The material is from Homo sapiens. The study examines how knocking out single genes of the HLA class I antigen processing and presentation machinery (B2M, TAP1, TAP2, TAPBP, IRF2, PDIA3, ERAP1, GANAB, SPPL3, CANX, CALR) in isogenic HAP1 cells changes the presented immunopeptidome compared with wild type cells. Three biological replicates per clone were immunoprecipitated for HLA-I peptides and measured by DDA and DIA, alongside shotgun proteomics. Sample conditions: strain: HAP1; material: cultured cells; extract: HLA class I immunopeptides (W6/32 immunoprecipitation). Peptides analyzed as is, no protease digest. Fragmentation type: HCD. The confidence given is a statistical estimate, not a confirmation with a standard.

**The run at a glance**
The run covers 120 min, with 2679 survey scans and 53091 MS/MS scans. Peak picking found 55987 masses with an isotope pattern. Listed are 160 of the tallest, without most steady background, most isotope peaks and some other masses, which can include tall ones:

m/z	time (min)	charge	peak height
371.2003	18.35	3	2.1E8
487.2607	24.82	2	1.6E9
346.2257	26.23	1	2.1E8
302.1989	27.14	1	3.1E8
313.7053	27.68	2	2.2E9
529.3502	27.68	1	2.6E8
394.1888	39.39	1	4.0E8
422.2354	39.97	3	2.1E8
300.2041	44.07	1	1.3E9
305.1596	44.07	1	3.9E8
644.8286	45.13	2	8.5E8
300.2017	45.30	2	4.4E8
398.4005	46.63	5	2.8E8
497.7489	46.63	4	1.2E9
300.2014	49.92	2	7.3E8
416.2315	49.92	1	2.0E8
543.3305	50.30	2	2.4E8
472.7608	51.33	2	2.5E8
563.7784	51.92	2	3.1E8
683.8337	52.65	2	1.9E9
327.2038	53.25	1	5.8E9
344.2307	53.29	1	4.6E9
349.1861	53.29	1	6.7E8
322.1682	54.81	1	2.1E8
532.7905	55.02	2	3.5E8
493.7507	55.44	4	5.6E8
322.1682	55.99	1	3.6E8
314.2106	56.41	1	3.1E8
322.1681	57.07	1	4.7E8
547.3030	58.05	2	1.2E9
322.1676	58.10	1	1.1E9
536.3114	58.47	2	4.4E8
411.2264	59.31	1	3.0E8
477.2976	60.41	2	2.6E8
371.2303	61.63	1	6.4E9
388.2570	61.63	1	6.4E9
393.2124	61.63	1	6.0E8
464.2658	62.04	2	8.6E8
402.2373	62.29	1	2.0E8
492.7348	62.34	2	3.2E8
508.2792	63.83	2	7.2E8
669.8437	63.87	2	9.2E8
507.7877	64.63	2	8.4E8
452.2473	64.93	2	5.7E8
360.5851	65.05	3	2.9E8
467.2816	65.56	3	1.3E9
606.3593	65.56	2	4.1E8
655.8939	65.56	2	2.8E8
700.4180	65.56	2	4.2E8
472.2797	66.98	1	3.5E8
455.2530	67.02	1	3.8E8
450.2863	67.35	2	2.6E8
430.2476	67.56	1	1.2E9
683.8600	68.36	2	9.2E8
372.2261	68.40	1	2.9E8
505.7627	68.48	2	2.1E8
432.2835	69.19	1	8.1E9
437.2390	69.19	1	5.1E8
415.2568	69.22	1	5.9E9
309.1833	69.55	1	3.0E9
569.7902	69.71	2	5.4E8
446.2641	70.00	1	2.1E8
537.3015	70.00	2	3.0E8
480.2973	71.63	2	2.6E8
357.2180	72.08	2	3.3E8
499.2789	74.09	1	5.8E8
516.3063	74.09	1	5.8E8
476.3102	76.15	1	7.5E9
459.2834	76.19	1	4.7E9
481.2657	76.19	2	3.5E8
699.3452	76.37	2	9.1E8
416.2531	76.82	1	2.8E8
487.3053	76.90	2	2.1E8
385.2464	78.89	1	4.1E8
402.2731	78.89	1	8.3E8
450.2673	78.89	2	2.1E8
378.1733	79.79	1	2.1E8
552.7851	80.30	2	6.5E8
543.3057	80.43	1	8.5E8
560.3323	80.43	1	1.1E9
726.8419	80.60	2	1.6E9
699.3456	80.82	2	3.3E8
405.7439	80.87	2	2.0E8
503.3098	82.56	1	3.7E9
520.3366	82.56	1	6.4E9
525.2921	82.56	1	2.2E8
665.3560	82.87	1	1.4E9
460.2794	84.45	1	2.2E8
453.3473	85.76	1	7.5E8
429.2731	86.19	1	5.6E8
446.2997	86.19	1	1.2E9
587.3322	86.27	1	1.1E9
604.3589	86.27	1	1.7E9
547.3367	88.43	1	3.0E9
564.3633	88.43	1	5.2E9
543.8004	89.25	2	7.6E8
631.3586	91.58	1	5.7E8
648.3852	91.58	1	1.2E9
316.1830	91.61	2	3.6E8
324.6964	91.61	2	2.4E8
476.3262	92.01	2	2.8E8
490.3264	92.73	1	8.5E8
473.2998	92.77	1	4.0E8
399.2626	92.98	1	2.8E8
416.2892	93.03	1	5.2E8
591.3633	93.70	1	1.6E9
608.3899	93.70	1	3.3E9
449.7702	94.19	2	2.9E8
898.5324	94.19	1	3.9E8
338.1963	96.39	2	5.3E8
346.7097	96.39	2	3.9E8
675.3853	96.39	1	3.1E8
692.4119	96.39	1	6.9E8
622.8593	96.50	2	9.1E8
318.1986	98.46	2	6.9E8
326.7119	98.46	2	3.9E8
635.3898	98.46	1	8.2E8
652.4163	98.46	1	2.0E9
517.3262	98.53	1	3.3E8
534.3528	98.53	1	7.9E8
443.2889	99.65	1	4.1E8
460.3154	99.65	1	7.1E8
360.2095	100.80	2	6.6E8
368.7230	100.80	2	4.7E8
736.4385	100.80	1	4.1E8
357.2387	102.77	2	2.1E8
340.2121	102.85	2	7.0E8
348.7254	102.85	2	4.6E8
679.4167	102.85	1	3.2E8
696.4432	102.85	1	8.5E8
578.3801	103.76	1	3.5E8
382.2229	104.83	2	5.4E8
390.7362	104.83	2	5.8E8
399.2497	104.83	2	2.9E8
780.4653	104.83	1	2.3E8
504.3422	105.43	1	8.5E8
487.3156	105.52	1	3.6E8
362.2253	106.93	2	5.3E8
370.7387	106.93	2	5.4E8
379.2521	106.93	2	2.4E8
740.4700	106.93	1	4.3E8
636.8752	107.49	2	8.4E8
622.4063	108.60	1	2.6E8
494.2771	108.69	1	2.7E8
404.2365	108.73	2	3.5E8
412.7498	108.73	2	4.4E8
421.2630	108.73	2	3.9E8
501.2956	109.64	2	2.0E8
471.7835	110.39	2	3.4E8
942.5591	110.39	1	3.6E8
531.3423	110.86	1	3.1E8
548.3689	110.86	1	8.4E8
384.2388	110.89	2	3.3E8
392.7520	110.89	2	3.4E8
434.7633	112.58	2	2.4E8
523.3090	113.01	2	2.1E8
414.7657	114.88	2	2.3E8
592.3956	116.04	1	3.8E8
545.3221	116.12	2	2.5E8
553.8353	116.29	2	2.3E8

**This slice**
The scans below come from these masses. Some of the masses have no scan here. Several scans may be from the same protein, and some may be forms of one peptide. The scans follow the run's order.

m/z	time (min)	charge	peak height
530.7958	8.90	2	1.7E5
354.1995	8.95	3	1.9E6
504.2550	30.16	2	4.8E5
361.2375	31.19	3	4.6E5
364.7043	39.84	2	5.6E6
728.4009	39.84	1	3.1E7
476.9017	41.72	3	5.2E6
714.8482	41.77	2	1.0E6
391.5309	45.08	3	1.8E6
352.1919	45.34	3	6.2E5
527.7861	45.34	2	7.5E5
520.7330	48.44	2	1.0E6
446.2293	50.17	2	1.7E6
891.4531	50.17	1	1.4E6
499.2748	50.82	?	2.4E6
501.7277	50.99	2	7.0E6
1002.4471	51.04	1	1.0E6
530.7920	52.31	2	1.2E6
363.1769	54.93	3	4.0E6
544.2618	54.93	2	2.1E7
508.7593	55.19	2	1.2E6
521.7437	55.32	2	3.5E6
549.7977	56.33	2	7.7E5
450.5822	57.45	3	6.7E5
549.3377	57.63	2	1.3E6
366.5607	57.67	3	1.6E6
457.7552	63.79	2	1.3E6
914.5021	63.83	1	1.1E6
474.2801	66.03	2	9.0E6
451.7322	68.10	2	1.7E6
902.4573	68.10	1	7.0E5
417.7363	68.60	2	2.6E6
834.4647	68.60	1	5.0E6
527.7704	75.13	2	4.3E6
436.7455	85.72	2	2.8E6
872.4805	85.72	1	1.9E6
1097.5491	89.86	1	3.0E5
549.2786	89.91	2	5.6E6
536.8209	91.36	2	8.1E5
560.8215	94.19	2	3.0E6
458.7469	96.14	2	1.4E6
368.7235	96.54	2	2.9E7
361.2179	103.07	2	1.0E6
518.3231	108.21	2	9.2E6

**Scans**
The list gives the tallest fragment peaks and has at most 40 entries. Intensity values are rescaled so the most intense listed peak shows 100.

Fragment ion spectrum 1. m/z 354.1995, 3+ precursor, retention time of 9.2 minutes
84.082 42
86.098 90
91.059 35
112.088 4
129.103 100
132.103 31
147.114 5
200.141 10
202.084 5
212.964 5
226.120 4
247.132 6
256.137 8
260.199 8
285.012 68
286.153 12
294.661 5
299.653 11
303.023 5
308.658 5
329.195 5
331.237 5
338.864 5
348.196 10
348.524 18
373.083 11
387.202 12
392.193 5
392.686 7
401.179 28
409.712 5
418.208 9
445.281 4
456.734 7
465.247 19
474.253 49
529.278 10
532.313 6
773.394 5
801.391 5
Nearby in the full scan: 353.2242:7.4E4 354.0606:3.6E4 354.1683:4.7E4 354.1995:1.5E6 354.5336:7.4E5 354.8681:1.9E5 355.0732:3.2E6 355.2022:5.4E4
Proposed peptides:
  REDKSNAKL, 99%
Source protein: E3 ubiquitin-protein ligase UHRF1 (UHRF1, Q96T88)
Fragment matches: immonium K-NH3 = 84.082, immonium L/I = 86.098, immonium R-NH3 = 112.088, y1 = 132.103, AK internal = 200.141, SN internal = 202.084, b4-H2O²⁺ = 256.137, y2 = 260.199, b2 = 286.153, b5-H2O²⁺ = 299.653, b5²⁺ = 308.658, y3 = 331.237, prec-H2O³⁺ = 348.196, prec-NH3³⁺ = 348.524, b7-H2O²⁺ = 392.193, b7-NH3²⁺ = 392.686, b3 = 401.179, y4 = 445.281, b8-NH3²⁺ = 456.734, b8²⁺ = 465.247, b4 = 529.278, y5 = 532.313, a7 = 773.394, b7 = 801.391

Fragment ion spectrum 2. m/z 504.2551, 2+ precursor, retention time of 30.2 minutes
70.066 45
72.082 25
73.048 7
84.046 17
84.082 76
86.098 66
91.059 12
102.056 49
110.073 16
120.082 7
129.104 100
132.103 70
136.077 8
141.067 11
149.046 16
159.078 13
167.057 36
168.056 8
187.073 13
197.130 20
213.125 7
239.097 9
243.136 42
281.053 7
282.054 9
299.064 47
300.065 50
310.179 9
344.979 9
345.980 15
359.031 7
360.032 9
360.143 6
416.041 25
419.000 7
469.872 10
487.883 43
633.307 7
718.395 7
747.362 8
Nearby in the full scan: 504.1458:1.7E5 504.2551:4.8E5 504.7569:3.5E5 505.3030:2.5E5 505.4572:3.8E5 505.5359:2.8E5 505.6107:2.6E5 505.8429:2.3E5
Proposed peptides:
  GEKTTTEEL, 90%
Source protein: Spatacsin (SPG11, Q96JI7)
Fragment matches: immonium E-H2O = 84.046, immonium K-NH3 = 84.082, immonium L/I = 86.098, immonium E = 102.056, y1 = 132.103, a2 = 159.078, b2 = 187.073, y2-H2O = 243.136, TEE internal = 360.143, b7 = 747.362

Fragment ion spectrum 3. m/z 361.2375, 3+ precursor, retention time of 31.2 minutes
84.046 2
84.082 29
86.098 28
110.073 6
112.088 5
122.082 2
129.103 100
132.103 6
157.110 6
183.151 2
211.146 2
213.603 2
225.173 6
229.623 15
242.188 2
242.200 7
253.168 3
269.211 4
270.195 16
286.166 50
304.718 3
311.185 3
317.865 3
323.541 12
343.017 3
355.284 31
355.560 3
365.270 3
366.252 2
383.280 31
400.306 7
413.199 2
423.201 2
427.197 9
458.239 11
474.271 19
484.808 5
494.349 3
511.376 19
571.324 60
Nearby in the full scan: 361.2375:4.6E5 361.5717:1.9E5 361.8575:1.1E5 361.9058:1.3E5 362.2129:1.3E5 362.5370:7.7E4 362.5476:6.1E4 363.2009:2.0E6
Proposed peptides:
  RILKPGREL, 99%
Source protein: La-related protein 6 (LARP6, Q9BRS8)
Fragment matches: immonium E-H2O = 84.046, immonium K-NH3 = 84.082, immonium L/I = 86.098, immonium R-NH3 = 112.088, y1 = 132.103, LK internal = 242.188, a2 = 242.200, b2-NH3 = 253.168, b2 = 270.195, y5²⁺ = 286.166, b5²⁺ = 304.718, PGR internal = 311.185, a3 = 355.284, prec-NH3³⁺ = 355.560, b3-H2O = 365.270, b3-NH3 = 366.252, b3 = 383.280, y4 = 474.271, b4-NH3 = 494.349, b4 = 511.376, y5 = 571.324

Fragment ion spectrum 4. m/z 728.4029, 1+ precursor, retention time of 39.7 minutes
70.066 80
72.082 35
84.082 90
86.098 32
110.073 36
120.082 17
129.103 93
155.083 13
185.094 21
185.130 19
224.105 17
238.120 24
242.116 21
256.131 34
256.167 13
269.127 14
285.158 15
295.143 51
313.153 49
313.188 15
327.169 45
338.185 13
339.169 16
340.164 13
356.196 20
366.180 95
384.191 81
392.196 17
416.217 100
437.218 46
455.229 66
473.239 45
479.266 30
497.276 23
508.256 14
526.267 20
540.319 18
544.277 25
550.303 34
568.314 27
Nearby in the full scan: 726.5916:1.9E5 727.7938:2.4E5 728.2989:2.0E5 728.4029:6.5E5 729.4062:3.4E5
Proposed peptides:
  LAAGPSAAA, 99%
Source protein: Nuclear pore membrane glycoprotein 210 (NUP210, Q8TEM1)
Fragment matches: immonium P = 70.066, immonium L/I = 86.098, b2 = 185.130, GPS-H2O internal = 224.105, PSA-H2O internal = 238.120, GPS internal = 242.116, PSA internal = 256.131, b3 = 256.167, AGPS internal = 313.153, b4 = 313.188, PSAA internal = 327.169, y5 = 416.217, y6-H2O = 455.229, y6 = 473.239, b6-H2O = 479.266, b6 = 497.276, y7-H2O = 526.267, a7 = 540.319, y7 = 544.277, b7-H2O = 550.303, b7 = 568.314

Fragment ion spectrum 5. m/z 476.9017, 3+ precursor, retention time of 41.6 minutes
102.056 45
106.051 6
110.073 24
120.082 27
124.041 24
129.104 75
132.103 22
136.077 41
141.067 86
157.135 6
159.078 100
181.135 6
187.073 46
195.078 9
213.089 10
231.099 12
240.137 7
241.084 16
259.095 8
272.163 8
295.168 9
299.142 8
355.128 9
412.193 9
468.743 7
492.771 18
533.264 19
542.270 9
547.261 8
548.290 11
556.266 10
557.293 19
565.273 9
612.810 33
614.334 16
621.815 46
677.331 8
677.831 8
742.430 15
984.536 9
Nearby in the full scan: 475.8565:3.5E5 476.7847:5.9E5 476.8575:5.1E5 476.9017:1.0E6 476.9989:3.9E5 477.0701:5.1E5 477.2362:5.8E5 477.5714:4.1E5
Proposed peptides:
  GEEENQKRYYL, 99%
Source protein: ATPase family AAA domain-containing protein 2 (ATAD2, Q6PL18)
Fragment matches: immonium E = 102.056, y1 = 132.103, immonium Y = 136.077, a2 = 159.078, b2 = 187.073, EE-CO internal = 231.099, EE-H2O internal = 241.084, EE internal = 259.095, y2 = 295.168, y7²⁺ = 492.771, y8-H2O²⁺ = 548.290, y8²⁺ = 557.293, y9-H2O²⁺ = 612.810, y4 = 614.334, y9²⁺ = 621.815, y10-H2O²⁺ = 677.331, y10-H2O²⁺ 13C = 677.831, y5 = 742.430, y7 = 984.536

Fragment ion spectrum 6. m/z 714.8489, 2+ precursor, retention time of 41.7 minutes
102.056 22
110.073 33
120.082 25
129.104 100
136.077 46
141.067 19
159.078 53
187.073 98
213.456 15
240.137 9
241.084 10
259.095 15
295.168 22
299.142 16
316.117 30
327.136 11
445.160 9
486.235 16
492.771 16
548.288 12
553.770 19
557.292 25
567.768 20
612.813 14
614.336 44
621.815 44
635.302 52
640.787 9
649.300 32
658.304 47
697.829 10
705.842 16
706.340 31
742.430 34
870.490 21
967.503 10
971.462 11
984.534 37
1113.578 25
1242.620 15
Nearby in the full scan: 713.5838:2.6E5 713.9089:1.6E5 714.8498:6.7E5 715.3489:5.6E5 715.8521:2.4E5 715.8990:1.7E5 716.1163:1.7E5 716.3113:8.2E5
Same neutral mass as scan 5, in a different charge state and at about the same time. Shared peaks include that scan's b2, y2, y4, y5, y7, y7²⁺, y8²⁺ and y9²⁺.
Proposed peptides:
  GEEENQKRYYL, 99%
Source protein: ATPase family AAA domain-containing protein 2 (ATAD2, Q6PL18)
Fragment matches: immonium E = 102.056, immonium Y = 136.077, a2 = 159.078, b2 = 187.073, EE-H2O internal = 241.084, EE internal = 259.095, y2 = 295.168, YY-CO internal = 299.142, b3 = 316.117, YY internal = 327.136, b4 = 445.160, b8²⁺ = 486.235, y7²⁺ = 492.771, y8-H2O²⁺ = 548.288, y8²⁺ = 557.292, b9²⁺ = 567.768, y9-H2O²⁺ = 612.813, y4 = 614.336, y9²⁺ = 621.815, b10-NH3²⁺ = 640.787, b10²⁺ = 649.300, prec-H2O²⁺ = 705.842, prec-NH3²⁺ = 706.340, y5 = 742.430, y6 = 870.490, y7-NH3 = 967.503, b8 = 971.462, y7 = 984.534, y8 = 1113.578, y9 = 1242.620

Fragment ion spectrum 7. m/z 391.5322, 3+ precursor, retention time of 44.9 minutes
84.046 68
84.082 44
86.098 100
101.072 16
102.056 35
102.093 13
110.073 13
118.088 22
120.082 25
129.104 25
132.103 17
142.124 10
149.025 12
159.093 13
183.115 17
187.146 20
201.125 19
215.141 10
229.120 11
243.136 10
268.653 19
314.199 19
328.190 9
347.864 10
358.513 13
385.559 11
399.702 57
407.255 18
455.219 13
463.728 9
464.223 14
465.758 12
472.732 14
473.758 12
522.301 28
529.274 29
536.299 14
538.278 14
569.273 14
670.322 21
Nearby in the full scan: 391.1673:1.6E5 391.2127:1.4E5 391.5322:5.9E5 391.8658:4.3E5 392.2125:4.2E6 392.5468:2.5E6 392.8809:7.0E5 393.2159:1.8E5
Proposed peptides:
  RLHEFDEQV, 99%
Source protein: E3 ubiquitin-protein ligase HERC2 (HERC2, O95714)
Fragment matches: immonium E-H2O = 84.046, immonium L/I = 86.098, immonium Q = 101.072, immonium E = 102.056, immonium H = 110.073, y1 = 118.088, immonium F = 120.082, y2-NH3 = 229.120, b4²⁺ = 268.653, b6²⁺ = 399.702, b3 = 407.255, b7-H2O²⁺ = 455.219, b7²⁺ = 464.223, b4 = 536.299

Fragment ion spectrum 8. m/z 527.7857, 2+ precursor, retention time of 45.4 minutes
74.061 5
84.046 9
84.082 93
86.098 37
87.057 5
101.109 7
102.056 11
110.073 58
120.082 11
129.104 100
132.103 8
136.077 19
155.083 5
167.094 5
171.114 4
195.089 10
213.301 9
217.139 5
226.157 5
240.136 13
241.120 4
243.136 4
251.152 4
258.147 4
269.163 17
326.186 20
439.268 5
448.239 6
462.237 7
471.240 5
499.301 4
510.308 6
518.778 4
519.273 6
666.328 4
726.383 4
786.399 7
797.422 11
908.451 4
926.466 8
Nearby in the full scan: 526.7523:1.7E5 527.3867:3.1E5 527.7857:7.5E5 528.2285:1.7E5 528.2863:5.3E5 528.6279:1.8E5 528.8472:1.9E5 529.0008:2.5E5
Proposed peptides:
  KEATDAIGHL, 99%
Source protein: Interleukin enhancer-binding factor 3 (ILF3, Q12906)
Fragment matches: immonium T = 74.061, immonium E-H2O = 84.046, immonium K-NH3 = 84.082, immonium L/I = 86.098, a1 = 101.109, immonium E = 102.056, immonium H = 110.073, y1 = 132.103, GH-CO internal = 167.094, IG internal = 171.114, GH internal = 195.089, b2-H2O = 240.136, b2-NH3 = 241.120, y2-H2O = 251.152, b2 = 258.147, y2 = 269.163, y3 = 326.186, y4 = 439.268, b9²⁺ = 462.237, y5 = 510.308, prec-H2O²⁺ = 518.778, prec-NH3²⁺ = 519.273, y7 = 726.383, b8 = 786.399, y8 = 797.422, y9-H2O = 908.451, y9 = 926.466

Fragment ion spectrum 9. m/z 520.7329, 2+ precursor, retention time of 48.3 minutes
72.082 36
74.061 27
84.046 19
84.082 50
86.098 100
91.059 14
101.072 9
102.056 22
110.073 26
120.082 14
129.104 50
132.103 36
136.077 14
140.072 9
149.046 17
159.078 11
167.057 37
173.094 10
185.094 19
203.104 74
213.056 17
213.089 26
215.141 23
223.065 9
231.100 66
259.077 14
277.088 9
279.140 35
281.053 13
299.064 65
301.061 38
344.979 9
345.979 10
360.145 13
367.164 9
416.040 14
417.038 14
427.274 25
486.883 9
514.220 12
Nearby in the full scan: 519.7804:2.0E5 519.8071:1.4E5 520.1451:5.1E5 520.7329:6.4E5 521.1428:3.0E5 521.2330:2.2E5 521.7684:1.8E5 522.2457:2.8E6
Proposed peptides:
  TEETATEM(+15.99)L, 99%
Source protein: A-kinase anchor protein 12 (AKAP12, Q02952)
Fragment matches: a1 = 74.061, immonium E-H2O = 84.046, immonium L/I = 86.098, immonium E = 102.056, y1 = 132.103, a2 = 203.104, b2-H2O = 213.089, y2-CH4SO = 215.141, b2 = 231.100, y2 = 279.140, b3 = 360.145, b5-H2O = 514.220

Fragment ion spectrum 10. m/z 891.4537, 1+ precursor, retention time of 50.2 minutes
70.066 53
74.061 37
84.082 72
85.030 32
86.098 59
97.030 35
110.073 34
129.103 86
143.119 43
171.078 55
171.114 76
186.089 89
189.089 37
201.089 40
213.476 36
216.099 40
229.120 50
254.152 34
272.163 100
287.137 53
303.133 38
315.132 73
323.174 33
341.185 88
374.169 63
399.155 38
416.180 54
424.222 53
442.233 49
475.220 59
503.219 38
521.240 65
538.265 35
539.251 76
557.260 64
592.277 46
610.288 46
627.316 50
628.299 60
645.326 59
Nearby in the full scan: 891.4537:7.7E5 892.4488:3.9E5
Proposed peptides:
  GLTSTNAEV, 90%
Source protein: Transcription factor Dp-2 (TFDP2, Q14188)
Fragment matches: immonium T = 74.061, immonium L/I = 86.098, a2 = 143.119, b2 = 171.114, y2-H2O = 229.120, b3 = 272.163, TNA internal = 287.137, STN internal = 303.133, NAE internal = 315.132, b4-H2O = 341.185, STNA internal = 374.169, TNAE internal = 416.180, b5-H2O = 442.233, b6-NH3 = 557.260, b7-H2O = 627.316, b7-NH3 = 628.299, b7 = 645.326

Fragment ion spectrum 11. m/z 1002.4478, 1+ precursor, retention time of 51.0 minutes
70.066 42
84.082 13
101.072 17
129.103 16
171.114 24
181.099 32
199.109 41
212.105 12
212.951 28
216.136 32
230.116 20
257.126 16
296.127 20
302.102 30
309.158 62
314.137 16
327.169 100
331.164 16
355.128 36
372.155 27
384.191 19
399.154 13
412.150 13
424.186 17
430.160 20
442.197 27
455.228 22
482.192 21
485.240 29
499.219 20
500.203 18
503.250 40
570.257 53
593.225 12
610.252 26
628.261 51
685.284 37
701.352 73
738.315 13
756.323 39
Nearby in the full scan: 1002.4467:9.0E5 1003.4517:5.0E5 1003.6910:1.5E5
Proposed peptides:
  GEDPTQGADL, 99%
Source protein: A-kinase anchor protein 12 (AKAP12, Q02952)
Fragment matches: immonium P = 70.066, immonium Q = 101.072, QGA internal = 257.126, DPT-H2O internal = 296.127, b3 = 302.102, PTQ-H2O internal = 309.158, DPT internal = 314.137, PTQ internal = 327.169, QGAD internal = 372.155, PTQG internal = 384.191, b4 = 399.154, DPTQ internal = 442.197, PTQGA internal = 455.228, b5-H2O = 482.192, y5-H2O = 485.240, b5 = 500.203, y5 = 503.250, PTQGAD internal = 570.257, b6-H2O = 610.252, b6 = 628.261, b7 = 685.284, y7 = 701.352, b8-H2O = 738.315, b8 = 756.323

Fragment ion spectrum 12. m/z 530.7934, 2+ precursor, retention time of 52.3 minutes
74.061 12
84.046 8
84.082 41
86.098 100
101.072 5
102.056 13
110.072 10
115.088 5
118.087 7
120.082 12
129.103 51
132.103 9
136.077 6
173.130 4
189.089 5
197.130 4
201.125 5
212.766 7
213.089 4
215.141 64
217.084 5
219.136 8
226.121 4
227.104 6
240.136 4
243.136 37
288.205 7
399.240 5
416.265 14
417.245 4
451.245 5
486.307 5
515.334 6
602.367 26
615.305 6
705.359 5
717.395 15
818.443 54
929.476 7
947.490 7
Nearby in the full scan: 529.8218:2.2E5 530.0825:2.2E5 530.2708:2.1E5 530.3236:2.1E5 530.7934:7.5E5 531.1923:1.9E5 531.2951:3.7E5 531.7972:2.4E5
Proposed peptides:
  LETDSVQRL, 99%
Source protein: Uncharacterized aarF domain-containing protein kinase 2 (ADCK2, Q7Z695)
Fragment matches: immonium T = 74.061, immonium E-H2O = 84.046, immonium L/I = 86.098, immonium Q = 101.072, immonium E = 102.056, y1 = 132.103, TD-CO internal = 189.089, a2 = 215.141, TD internal = 217.084, b2 = 243.136, y2 = 288.205, y3-NH3 = 399.240, y3 = 416.265, y4 = 515.334, y5 = 602.367, y6 = 717.395, y7 = 818.443, b8 = 929.476, y8 = 947.490

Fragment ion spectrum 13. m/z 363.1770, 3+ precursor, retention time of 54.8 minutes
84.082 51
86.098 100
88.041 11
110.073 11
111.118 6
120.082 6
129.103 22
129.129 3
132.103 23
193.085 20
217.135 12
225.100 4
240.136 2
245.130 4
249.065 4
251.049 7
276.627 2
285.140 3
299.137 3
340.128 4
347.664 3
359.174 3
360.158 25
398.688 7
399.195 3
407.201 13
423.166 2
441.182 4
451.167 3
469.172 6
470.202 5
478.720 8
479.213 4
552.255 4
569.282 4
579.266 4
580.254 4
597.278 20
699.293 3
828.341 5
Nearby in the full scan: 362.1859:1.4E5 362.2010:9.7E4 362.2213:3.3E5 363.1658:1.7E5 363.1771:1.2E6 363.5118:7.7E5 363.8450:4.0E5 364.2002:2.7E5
Proposed peptides:
  KEDSHPFDL, 90%
Source protein: Replication protein A 14 kDa subunit (RPA3, P35244)
Fragment matches: immonium K-NH3 = 84.082, immonium L/I = 86.098, immonium D = 88.041, immonium H = 110.073, immonium F = 120.082, y1 = 132.103, PF-CO internal = 217.135, SH internal = 225.100, b2-H2O = 240.136, PF internal = 245.130, b5²⁺ = 299.137, DSH internal = 340.128, b6²⁺ = 347.664, PFD internal = 360.158, EDSH internal = 469.172, b8-NH3²⁺ = 470.202

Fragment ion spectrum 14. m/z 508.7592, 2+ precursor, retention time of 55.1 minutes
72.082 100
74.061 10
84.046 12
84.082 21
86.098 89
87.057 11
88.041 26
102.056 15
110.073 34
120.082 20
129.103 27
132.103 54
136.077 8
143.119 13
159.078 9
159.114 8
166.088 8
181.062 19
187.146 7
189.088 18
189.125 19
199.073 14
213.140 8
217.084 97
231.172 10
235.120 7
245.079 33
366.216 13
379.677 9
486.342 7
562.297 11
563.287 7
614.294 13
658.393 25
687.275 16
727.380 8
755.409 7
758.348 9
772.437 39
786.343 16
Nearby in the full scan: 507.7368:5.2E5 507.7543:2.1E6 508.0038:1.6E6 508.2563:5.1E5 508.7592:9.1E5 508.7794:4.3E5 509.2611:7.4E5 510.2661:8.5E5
Proposed peptides:
  DENGDRVVL, 99%
Source protein: Mitogen-activated protein kinase kinase kinase 5 (MAP3K5, Q99683)
Fragment matches: immonium V = 72.082, immonium E-H2O = 84.046, immonium L/I = 86.098, immonium N = 87.057, a1 = 88.041, immonium E = 102.056, y1 = 132.103, a2 = 217.084, y2 = 231.172, b2 = 245.079, y4 = 486.342, y6 = 658.393, b6 = 687.275, y7-NH3 = 755.409, a7 = 758.348, y7 = 772.437, b7 = 786.343

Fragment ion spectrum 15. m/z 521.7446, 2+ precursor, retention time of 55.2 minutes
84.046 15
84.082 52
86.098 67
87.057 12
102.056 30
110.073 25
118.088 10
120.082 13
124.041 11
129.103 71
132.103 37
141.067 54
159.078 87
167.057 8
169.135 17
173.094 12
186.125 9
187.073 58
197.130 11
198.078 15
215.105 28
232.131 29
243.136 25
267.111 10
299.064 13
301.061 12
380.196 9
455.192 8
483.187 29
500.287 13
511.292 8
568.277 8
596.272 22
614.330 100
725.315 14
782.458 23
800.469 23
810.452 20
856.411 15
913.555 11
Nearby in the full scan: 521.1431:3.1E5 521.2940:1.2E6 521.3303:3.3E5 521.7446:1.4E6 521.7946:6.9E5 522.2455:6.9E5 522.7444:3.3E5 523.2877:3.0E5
Proposed peptides:
  GESEEHIEL, 90%
Source protein: Embigin (EMB, Q6PCB8)
Fragment matches: immonium E-H2O = 84.046, immonium L/I = 86.098, immonium E = 102.056, immonium H = 110.073, y1 = 132.103, a2 = 159.078, b2 = 187.073, y2-H2O = 243.136, EHI internal = 380.196, SEEH internal = 483.187, y4 = 511.292, y7 = 856.411

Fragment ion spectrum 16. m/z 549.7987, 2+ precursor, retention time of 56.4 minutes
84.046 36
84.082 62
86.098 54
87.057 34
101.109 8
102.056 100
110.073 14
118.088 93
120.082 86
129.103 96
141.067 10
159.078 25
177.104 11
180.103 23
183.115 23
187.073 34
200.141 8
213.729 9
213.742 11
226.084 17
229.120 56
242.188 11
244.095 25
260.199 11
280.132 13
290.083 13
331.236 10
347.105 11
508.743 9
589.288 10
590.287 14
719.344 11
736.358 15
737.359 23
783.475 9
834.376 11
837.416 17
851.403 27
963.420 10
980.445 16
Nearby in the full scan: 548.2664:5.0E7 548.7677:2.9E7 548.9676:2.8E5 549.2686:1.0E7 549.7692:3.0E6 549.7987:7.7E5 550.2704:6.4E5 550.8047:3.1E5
Proposed peptides:
  GEEGPQAVAKL, 90%
Source protein: Separin (ESPL1, Q14674)
Fragment matches: immonium E-H2O = 84.046, immonium K-NH3 = 84.082, immonium L/I = 86.098, immonium K = 101.109, immonium E = 102.056, a2 = 159.078, b2 = 187.073, y2-H2O = 242.188, y2 = 260.199, y3 = 331.236, y8 = 783.475

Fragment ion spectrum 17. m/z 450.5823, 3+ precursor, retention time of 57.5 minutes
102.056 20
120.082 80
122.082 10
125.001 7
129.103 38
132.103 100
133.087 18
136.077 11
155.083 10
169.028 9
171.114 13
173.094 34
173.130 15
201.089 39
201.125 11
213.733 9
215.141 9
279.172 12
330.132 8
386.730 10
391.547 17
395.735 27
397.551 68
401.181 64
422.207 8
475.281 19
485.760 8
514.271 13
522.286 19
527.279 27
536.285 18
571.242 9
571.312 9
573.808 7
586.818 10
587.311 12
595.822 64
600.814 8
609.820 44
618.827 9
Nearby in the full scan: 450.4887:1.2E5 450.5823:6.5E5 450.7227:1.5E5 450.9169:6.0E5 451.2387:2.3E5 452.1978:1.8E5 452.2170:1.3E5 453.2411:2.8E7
Proposed peptides:
  REDDRKLGTFL, 90%
Source protein: RNA-binding protein 48 (RBM48, Q5RL73)
Fragment matches: immonium E = 102.056, immonium F = 120.082, y1 = 132.103, LG internal = 171.114, y2 = 279.172, b3 = 401.181, y8²⁺ = 475.281, b8²⁺ = 485.760, b9-H2O²⁺ = 527.279, b9²⁺ = 536.285, b10-H2O²⁺ = 600.814, b10²⁺ = 609.820

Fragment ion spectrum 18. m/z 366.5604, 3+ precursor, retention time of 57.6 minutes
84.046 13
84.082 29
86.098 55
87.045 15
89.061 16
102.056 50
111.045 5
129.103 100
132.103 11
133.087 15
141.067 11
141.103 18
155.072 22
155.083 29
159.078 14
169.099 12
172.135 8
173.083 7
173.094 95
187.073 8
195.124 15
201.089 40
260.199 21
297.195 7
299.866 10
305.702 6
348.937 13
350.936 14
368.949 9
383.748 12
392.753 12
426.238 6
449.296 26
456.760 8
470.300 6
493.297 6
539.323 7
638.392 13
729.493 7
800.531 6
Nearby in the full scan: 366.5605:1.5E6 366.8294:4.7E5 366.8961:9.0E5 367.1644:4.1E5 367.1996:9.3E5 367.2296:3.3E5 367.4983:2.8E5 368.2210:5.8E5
Proposed peptides:
  AEPAKELVKL, 99%
Source protein: A-kinase anchor protein 12 (AKAP12, Q02952)
Fragment matches: immonium E-H2O = 84.046, immonium K-NH3 = 84.082, immonium L/I = 86.098, immonium E = 102.056, y1 = 132.103, a2 = 173.094, b2 = 201.089, y2 = 260.199, PAK internal = 297.195, y8³⁺ = 299.866, EPAK internal = 426.238, y8²⁺ = 449.296, KELV internal = 470.300, PAKEL internal = 539.323, PAKELV internal = 638.392, y6 = 729.493, y7 = 800.531

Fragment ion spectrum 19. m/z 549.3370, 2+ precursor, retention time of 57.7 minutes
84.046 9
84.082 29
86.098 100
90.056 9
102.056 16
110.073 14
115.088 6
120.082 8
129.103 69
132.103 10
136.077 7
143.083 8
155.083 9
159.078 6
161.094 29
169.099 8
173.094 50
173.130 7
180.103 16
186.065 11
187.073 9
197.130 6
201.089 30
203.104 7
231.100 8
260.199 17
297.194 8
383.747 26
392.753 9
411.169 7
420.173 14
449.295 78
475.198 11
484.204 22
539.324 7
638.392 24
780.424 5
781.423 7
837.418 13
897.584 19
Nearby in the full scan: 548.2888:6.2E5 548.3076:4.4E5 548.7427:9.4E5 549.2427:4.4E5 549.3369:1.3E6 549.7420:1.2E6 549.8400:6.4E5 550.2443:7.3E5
The same neutral mass as scan 18, at another charge and at about the same time. Shared peaks include that scan's b2, y1, y2 and y8²⁺.
Proposed peptides:
  AEPAKELVKL, 90%
Source protein: A-kinase anchor protein 12 (AKAP12, Q02952)
Fragment matches: immonium E-H2O = 84.046, immonium K-NH3 = 84.082, immonium L/I = 86.098, immonium E = 102.056, y1 = 132.103, PA internal = 169.099, a2 = 173.094, b2 = 201.089, y2 = 260.199, PAK internal = 297.194, y8²⁺ = 449.295, PAKEL internal = 539.324, PAKELV internal = 638.392, y8 = 897.584

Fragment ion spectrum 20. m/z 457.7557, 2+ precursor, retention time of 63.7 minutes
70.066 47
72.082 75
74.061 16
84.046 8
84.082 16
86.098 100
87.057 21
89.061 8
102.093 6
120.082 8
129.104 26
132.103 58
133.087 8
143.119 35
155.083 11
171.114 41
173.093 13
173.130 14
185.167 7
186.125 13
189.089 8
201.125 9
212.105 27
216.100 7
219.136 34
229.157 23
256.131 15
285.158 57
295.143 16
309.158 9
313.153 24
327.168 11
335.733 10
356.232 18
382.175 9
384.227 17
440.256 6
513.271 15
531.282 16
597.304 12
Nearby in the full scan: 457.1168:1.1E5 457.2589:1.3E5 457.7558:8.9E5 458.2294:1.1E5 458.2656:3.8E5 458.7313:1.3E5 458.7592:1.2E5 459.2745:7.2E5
Proposed peptides:
  VANVPNTSL, 98%
Source protein: Transcriptional repressor p66-alpha (GATAD2A, Q86YP4)
Fragment matches: immonium P = 70.066, immonium V = 72.082, immonium T = 74.061, immonium L/I = 86.098, immonium N = 87.057, y1 = 132.103, a2 = 143.119, b2 = 171.114, TS internal = 189.089, y2-H2O = 201.125, PN internal = 212.105, NT internal = 216.100, y2 = 219.136, b3 = 285.158, PNT-H2O internal = 295.143, PNT internal = 313.153, a4 = 356.232, b4 = 384.227, y5-H2O = 513.271, y5 = 531.282

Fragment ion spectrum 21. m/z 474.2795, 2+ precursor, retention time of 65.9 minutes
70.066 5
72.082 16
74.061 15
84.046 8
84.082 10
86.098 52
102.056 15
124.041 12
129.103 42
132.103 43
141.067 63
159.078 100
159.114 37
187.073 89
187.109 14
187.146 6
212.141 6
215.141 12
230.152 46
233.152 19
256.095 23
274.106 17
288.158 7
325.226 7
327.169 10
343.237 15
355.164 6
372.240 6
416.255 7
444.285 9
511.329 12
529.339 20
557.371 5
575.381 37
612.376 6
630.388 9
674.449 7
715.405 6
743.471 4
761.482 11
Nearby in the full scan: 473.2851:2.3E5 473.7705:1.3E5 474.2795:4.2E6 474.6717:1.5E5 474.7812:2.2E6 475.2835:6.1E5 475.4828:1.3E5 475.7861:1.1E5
Proposed peptides:
  GESVTKLTL, 99%
Source protein: Transcription termination factor 2 (TTF2, Q9UNY4)
Fragment matches: immonium V = 72.082, immonium T = 74.061, immonium E-H2O = 84.046, immonium K-NH3 = 84.082, immonium L/I = 86.098, immonium E = 102.056, y1 = 132.103, a2 = 159.078, SV-CO internal = 159.114, b2 = 187.073, SV internal = 187.109, TK-H2O internal = 212.141, y2-H2O = 215.141, TK internal = 230.152, y2 = 233.152, b3-H2O = 256.095, b3 = 274.106, SVT internal = 288.158, TKL-H2O internal = 325.226, TKL internal = 343.237, b4-H2O = 355.164, y7-H2O²⁺ = 372.240, SVTK internal = 416.255, TKLT internal = 444.285, y5-H2O = 557.371, y5 = 575.381, y6 = 674.449, b7 = 715.405, y7-H2O = 743.471, y7 = 761.482

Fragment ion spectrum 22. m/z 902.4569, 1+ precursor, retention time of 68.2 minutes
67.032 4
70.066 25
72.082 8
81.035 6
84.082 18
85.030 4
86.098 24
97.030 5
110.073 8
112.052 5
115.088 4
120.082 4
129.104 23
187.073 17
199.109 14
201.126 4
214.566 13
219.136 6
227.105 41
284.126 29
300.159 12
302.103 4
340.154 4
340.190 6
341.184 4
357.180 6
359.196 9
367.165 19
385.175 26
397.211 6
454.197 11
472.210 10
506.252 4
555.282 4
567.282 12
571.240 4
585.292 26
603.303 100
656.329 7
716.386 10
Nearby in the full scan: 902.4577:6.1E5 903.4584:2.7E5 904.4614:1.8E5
Proposed peptides:
  GELPEGTSI, 95%
Source protein: Transcriptional regulator protein Pur-beta (PURB, Q96QR8)
Fragment matches: immonium P = 70.066, immonium L/I = 86.098, b2 = 187.073, PE-CO internal = 199.109, y2-H2O = 201.126, y2 = 219.136, PE internal = 227.105, PEG internal = 284.126, b3 = 300.159, ELP internal = 340.190, y4-H2O = 359.196, PEGT internal = 385.175, b4 = 397.211, PEGTS internal = 472.210, y5 = 506.252, y6-H2O = 585.292, y6 = 603.303, y7 = 716.386

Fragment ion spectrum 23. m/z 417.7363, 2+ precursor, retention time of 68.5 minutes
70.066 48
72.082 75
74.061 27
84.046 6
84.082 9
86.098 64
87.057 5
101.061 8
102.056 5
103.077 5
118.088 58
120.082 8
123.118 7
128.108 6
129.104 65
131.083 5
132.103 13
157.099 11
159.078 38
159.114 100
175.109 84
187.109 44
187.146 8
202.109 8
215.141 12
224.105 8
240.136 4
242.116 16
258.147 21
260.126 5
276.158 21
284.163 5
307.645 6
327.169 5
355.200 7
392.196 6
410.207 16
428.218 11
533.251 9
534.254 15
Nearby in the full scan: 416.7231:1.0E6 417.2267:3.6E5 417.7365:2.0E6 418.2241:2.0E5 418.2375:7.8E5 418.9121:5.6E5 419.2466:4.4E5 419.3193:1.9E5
Proposed peptides:
  SVASTITGV, 99%
Source protein: Perilipin-2 (PLIN2, Q99541)
Fragment matches: immonium V = 72.082, immonium T = 74.061, immonium L/I = 86.098, y1 = 118.088, AS-CO internal = 131.083, y2-H2O = 157.099, AS internal = 159.078, a2 = 159.114, y2 = 175.109, b2 = 187.109, TI-CO internal = 187.146, TI internal = 215.141, b3-H2O = 240.136, AST-H2O internal = 242.116, b3 = 258.147, AST internal = 260.126, y3 = 276.158, b4-H2O = 327.169, b5-H2O = 428.218

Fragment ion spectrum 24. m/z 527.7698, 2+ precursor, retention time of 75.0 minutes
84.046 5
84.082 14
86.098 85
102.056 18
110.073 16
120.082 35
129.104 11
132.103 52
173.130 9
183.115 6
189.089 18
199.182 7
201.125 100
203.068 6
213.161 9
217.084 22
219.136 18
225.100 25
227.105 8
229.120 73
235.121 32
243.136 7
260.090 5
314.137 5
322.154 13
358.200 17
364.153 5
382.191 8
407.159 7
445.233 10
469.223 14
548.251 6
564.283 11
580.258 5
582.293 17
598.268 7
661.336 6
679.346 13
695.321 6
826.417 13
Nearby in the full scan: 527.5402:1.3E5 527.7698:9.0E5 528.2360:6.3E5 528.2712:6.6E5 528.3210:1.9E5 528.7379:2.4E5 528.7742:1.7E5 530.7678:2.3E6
Proposed peptides:
  VEFPHSPEI, 99%
Source protein: Acyl-CoA-binding domain-containing protein 6 (ACBD6, Q9BR61)
Fragment matches: immonium E-H2O = 84.046, immonium L/I = 86.098, immonium E = 102.056, immonium H = 110.073, immonium F = 120.082, y1 = 132.103, a2 = 201.125, HS internal = 225.100, PE internal = 227.105, b2 = 229.120, PH internal = 235.121, y2-H2O = 243.136, SPE internal = 314.137, PHS internal = 322.154, y3 = 358.200, FPH internal = 382.191, y4 = 445.233, y8-H2O²⁺ = 469.223, PHSPE internal = 548.251, y5-H2O = 564.283, y5 = 582.293, y6-H2O = 661.336, y6 = 679.346, y7 = 826.417

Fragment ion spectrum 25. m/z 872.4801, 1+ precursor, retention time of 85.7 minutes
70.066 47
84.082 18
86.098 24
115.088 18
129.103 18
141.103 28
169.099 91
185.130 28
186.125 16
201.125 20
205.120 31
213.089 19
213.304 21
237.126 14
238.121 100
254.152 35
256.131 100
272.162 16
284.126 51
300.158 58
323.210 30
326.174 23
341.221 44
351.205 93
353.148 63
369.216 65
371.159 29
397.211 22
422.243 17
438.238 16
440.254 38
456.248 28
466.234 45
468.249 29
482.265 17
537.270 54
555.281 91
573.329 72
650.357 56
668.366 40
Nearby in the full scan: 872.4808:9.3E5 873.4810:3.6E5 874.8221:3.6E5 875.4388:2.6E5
Proposed peptides:
  ALDPASISV, 99%
Source protein: DCN1-like protein 1 (DCUN1D1, Q96GG9)
Fragment matches: immonium P = 70.066, immonium L/I = 86.098, b2 = 185.130, y2 = 205.120, PAS-H2O internal = 238.121, PAS internal = 256.131, a3 = 272.162, DPA internal = 284.126, b3 = 300.158, LDP internal = 326.174, a4 = 369.216, DPAS internal = 371.159, b4 = 397.211, a5 = 440.254, PASIS internal = 456.248, b5 = 468.249, b6-H2O = 537.270, b6 = 555.281, y6 = 573.329, b7-H2O = 650.357, b7 = 668.366

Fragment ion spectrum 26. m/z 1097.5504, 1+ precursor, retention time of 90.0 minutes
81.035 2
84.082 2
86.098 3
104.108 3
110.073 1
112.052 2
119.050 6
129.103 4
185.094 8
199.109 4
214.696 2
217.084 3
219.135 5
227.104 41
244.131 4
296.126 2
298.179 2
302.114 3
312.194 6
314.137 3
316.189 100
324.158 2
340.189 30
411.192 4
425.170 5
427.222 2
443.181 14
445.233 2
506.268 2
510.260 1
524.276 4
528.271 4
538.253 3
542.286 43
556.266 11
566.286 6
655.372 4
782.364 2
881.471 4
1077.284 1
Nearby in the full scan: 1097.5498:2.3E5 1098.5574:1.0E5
Proposed peptides:
  SEPEIPEPSL, 99%
Source protein: Tastin (TROAP, Q12815)
Fragment matches: immonium L/I = 86.098, PS internal = 185.094, EP-CO internal = 199.109, b2 = 217.084, y2 = 219.135, EP internal = 227.104, y3-H2O = 298.179, b3 = 314.137, y3 = 316.189, PEP internal = 324.158, PEI internal = 340.189, PEPS internal = 411.192, y4-H2O = 427.222, b4 = 443.181, y4 = 445.233, y5-H2O = 524.276, a5 = 528.271, b5-H2O = 538.253, y5 = 542.286, b5 = 556.266, PEIPE internal = 566.286, y6 = 655.372, b7 = 782.364, y8 = 881.471

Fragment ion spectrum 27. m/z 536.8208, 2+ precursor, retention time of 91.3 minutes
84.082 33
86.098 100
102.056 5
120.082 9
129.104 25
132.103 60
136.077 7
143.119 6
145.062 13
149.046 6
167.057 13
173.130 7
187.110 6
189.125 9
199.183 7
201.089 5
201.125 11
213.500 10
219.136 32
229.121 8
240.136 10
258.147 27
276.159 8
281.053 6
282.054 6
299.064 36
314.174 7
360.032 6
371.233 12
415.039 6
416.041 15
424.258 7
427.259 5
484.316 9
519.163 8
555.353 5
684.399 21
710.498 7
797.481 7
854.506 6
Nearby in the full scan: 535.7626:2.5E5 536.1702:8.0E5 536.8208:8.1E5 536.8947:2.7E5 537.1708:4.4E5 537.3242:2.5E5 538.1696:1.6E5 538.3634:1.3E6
Proposed peptides:
  KELIAEIGSL, 99%
Source protein: Integrator complex subunit 8 (INTS8, Q75QN2)
Fragment matches: immonium K-NH3 = 84.082, immonium L/I = 86.098, immonium E = 102.056, y1 = 132.103, GS internal = 145.062, AE internal = 201.089, y2-H2O = 201.125, y2 = 219.136, b2-H2O = 240.136, b2 = 258.147, y3 = 276.159, IAE internal = 314.174, b3 = 371.233, ELIA internal = 427.259, b4 = 484.316, b5 = 555.353, b6 = 684.399, b7 = 797.481, b8 = 854.506

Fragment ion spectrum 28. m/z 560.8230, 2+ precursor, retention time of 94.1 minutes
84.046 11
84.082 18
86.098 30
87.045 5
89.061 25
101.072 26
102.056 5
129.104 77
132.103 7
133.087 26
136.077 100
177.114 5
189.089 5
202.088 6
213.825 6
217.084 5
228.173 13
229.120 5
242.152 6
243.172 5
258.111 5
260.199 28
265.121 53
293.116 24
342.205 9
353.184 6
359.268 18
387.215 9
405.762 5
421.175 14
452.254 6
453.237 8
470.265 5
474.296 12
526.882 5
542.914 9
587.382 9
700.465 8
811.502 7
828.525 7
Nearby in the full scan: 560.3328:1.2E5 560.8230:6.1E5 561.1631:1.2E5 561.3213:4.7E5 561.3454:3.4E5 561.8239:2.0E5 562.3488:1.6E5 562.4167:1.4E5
Proposed peptides:
  YEQLLDVKL, 90%
  YEQLLDVKI, 5%
I/L variants: identical fragment masses.
Source protein: Lamin-B1 (LMNB1, P20700) (or a close relative)
Fragment matches (top candidate): immonium E-H2O = 84.046, immonium K-NH3 = 84.082, immonium L/I = 86.098, immonium Q = 101.072, immonium E = 102.056, y1 = 132.103, immonium Y = 136.077, VK internal = 228.173, LD internal = 229.120, QL internal = 242.152, y2-NH3 = 243.172, EQ internal = 258.111, y2 = 260.199, a2 = 265.121, b2 = 293.116, LLD internal = 342.205, y3 = 359.268, y7-H2O²⁺ = 405.762, b3 = 421.175, QLLD internal = 470.265, y4 = 474.296, y5 = 587.382, y6 = 700.465, y7-NH3 = 811.502, y7 = 828.525

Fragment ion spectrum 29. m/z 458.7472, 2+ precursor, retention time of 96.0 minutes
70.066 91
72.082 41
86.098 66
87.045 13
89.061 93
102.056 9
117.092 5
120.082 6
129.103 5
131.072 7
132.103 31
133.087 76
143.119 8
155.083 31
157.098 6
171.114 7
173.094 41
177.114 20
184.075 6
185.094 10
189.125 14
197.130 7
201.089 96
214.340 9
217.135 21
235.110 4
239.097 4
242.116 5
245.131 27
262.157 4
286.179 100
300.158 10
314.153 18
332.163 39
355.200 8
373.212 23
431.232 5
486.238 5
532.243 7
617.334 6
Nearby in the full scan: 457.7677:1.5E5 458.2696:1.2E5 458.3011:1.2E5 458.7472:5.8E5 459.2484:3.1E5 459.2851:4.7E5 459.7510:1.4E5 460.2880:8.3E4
Proposed peptides:
  AEVPFSPGL, 99%
Source protein: Nuclear pore membrane glycoprotein 210 (NUP210, Q8TEM1)
Fragment matches: immonium P = 70.066, immonium V = 72.082, immonium L/I = 86.098, immonium E = 102.056, immonium F = 120.082, y1 = 132.103, PG internal = 155.083, SP-CO internal = 157.098, y2-H2O = 171.114, a2 = 173.094, SP internal = 185.094, y2 = 189.125, VP internal = 197.130, b2 = 201.089, PF-CO internal = 217.135, FS internal = 235.110, SPG internal = 242.116, PF internal = 245.131, y3 = 286.179, b3 = 300.158, PFS-H2O internal = 314.153, PFS internal = 332.163, y4-H2O = 355.200, y4 = 373.212, VPFS internal = 431.232, PFSPG internal = 486.238, y6 = 617.334

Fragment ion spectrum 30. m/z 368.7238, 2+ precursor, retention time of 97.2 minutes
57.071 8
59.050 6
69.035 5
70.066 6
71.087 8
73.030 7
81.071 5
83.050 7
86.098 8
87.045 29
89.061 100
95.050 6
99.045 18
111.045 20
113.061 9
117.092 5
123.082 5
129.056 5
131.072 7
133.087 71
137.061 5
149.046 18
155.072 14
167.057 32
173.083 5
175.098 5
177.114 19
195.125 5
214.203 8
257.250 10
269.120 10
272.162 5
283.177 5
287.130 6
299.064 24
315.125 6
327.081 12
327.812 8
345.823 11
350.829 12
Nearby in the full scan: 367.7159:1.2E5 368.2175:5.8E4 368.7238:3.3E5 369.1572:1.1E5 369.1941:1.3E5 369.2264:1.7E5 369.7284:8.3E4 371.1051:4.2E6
Proposed peptides: unidentified

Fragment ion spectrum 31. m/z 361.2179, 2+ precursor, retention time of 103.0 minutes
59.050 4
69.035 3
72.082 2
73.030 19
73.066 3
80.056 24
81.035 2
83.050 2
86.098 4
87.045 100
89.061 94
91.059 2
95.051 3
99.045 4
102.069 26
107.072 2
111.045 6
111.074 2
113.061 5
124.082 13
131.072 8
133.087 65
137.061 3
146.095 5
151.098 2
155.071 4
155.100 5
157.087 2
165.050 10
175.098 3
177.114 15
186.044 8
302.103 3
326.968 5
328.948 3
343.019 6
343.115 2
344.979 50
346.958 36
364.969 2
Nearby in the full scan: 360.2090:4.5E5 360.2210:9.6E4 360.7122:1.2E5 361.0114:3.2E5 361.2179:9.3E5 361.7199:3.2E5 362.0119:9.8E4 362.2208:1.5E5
Proposed peptides: no confident match

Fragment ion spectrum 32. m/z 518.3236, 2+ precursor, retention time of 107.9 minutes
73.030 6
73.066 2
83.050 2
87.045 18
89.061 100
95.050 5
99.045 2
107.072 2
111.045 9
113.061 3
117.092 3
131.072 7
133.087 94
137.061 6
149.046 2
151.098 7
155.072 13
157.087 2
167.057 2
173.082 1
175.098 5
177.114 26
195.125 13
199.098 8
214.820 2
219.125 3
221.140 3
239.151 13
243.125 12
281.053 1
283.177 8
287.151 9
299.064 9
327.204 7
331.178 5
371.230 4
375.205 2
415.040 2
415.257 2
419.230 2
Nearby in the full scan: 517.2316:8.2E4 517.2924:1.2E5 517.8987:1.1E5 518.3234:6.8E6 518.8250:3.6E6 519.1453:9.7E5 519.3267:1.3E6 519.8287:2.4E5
Proposed peptides: unassigned

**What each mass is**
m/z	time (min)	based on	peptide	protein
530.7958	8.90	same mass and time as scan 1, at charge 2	REDKSNAKL	UHRF1
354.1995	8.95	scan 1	REDKSNAKL	UHRF1
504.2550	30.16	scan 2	GEKTTTEEL	SPG11
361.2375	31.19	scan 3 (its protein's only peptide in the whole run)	RILKPGREL	LARP6 (rests on one peptide)
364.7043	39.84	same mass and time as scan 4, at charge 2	LAAGPSAAA	NUP210
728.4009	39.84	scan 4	LAAGPSAAA	NUP210
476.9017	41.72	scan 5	GEEENQKRYYL	ATAD2
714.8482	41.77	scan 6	GEEENQKRYYL	ATAD2
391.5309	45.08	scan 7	RLHEFDEQV	HERC2
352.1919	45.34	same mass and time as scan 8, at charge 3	KEATDAIGHL	ILF3
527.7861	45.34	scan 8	KEATDAIGHL	ILF3
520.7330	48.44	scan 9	TEETATEM(+15.99)L	AKAP12
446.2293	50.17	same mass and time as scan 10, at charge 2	GLTSTNAEV	TFDP2
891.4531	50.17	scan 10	GLTSTNAEV	TFDP2
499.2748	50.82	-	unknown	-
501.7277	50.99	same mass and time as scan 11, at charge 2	GEDPTQGADL	AKAP12
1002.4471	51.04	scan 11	GEDPTQGADL	AKAP12
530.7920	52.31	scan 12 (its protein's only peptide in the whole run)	LETDSVQRL	ADCK2 (rests on one peptide)
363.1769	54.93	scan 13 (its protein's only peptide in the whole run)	KEDSHPFDL	RPA3 (rests on one peptide)
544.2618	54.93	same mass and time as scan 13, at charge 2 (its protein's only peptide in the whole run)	KEDSHPFDL	RPA3 (rests on one peptide)
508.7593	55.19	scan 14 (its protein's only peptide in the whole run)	DENGDRVVL	MAP3K5 (rests on one peptide)
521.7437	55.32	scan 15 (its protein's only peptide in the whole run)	GESEEHIEL	EMB (rests on one peptide)
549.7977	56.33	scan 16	GEEGPQAVAKL	ESPL1
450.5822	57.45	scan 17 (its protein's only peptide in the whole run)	REDDRKLGTFL	RBM48 (rests on one peptide)
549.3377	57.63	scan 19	AEPAKELVKL	AKAP12
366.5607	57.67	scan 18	AEPAKELVKL	AKAP12
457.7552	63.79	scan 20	VANVPNTSL	GATAD2A
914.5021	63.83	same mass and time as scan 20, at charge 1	VANVPNTSL	GATAD2A
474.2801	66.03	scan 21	GESVTKLTL	TTF2
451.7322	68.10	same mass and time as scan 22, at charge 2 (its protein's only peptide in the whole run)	GELPEGTSI	PURB (rests on one peptide)
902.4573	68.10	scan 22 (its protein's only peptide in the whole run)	GELPEGTSI	PURB (rests on one peptide)
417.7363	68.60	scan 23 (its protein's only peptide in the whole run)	SVASTITGV	PLIN2 (rests on one peptide)
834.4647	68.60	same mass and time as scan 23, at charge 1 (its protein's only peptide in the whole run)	SVASTITGV	PLIN2 (rests on one peptide)
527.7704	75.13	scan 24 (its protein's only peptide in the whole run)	VEFPHSPEI	ACBD6 (rests on one peptide)
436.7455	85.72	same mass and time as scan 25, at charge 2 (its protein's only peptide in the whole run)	ALDPASISV	DCUN1D1 (rests on one peptide)
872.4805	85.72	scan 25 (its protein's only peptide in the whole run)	ALDPASISV	DCUN1D1 (rests on one peptide)
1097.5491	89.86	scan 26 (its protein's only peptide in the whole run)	SEPEIPEPSL	TROAP (rests on one peptide)
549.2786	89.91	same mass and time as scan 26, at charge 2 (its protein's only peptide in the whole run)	SEPEIPEPSL	TROAP (rests on one peptide)
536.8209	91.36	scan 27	KELIAEIGSL	INTS8
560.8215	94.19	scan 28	YEQLLDVKL	LMNB1 (or a close relative)
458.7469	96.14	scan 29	AEVPFSPGL	NUP210
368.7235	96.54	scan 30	probably a PEG-type polymer or detergent, in a series with steps of C2H4O	-
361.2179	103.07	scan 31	unknown	-
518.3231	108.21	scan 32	unknown	-

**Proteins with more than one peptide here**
- Scans 4 and 29: 2 peptides of Nuclear pore membrane glycoprotein 210 (NUP210, Q8TEM1). These scans cover residues 17-25 and 1683-1691 of its 1887 residues.
- Scans 9, 11, 18 and 19: 3 peptides of A-kinase anchor protein 12 (AKAP12, Q02952). These scans cover residues 457-466, 473-482 and 1564-1572 of its 1782 residues.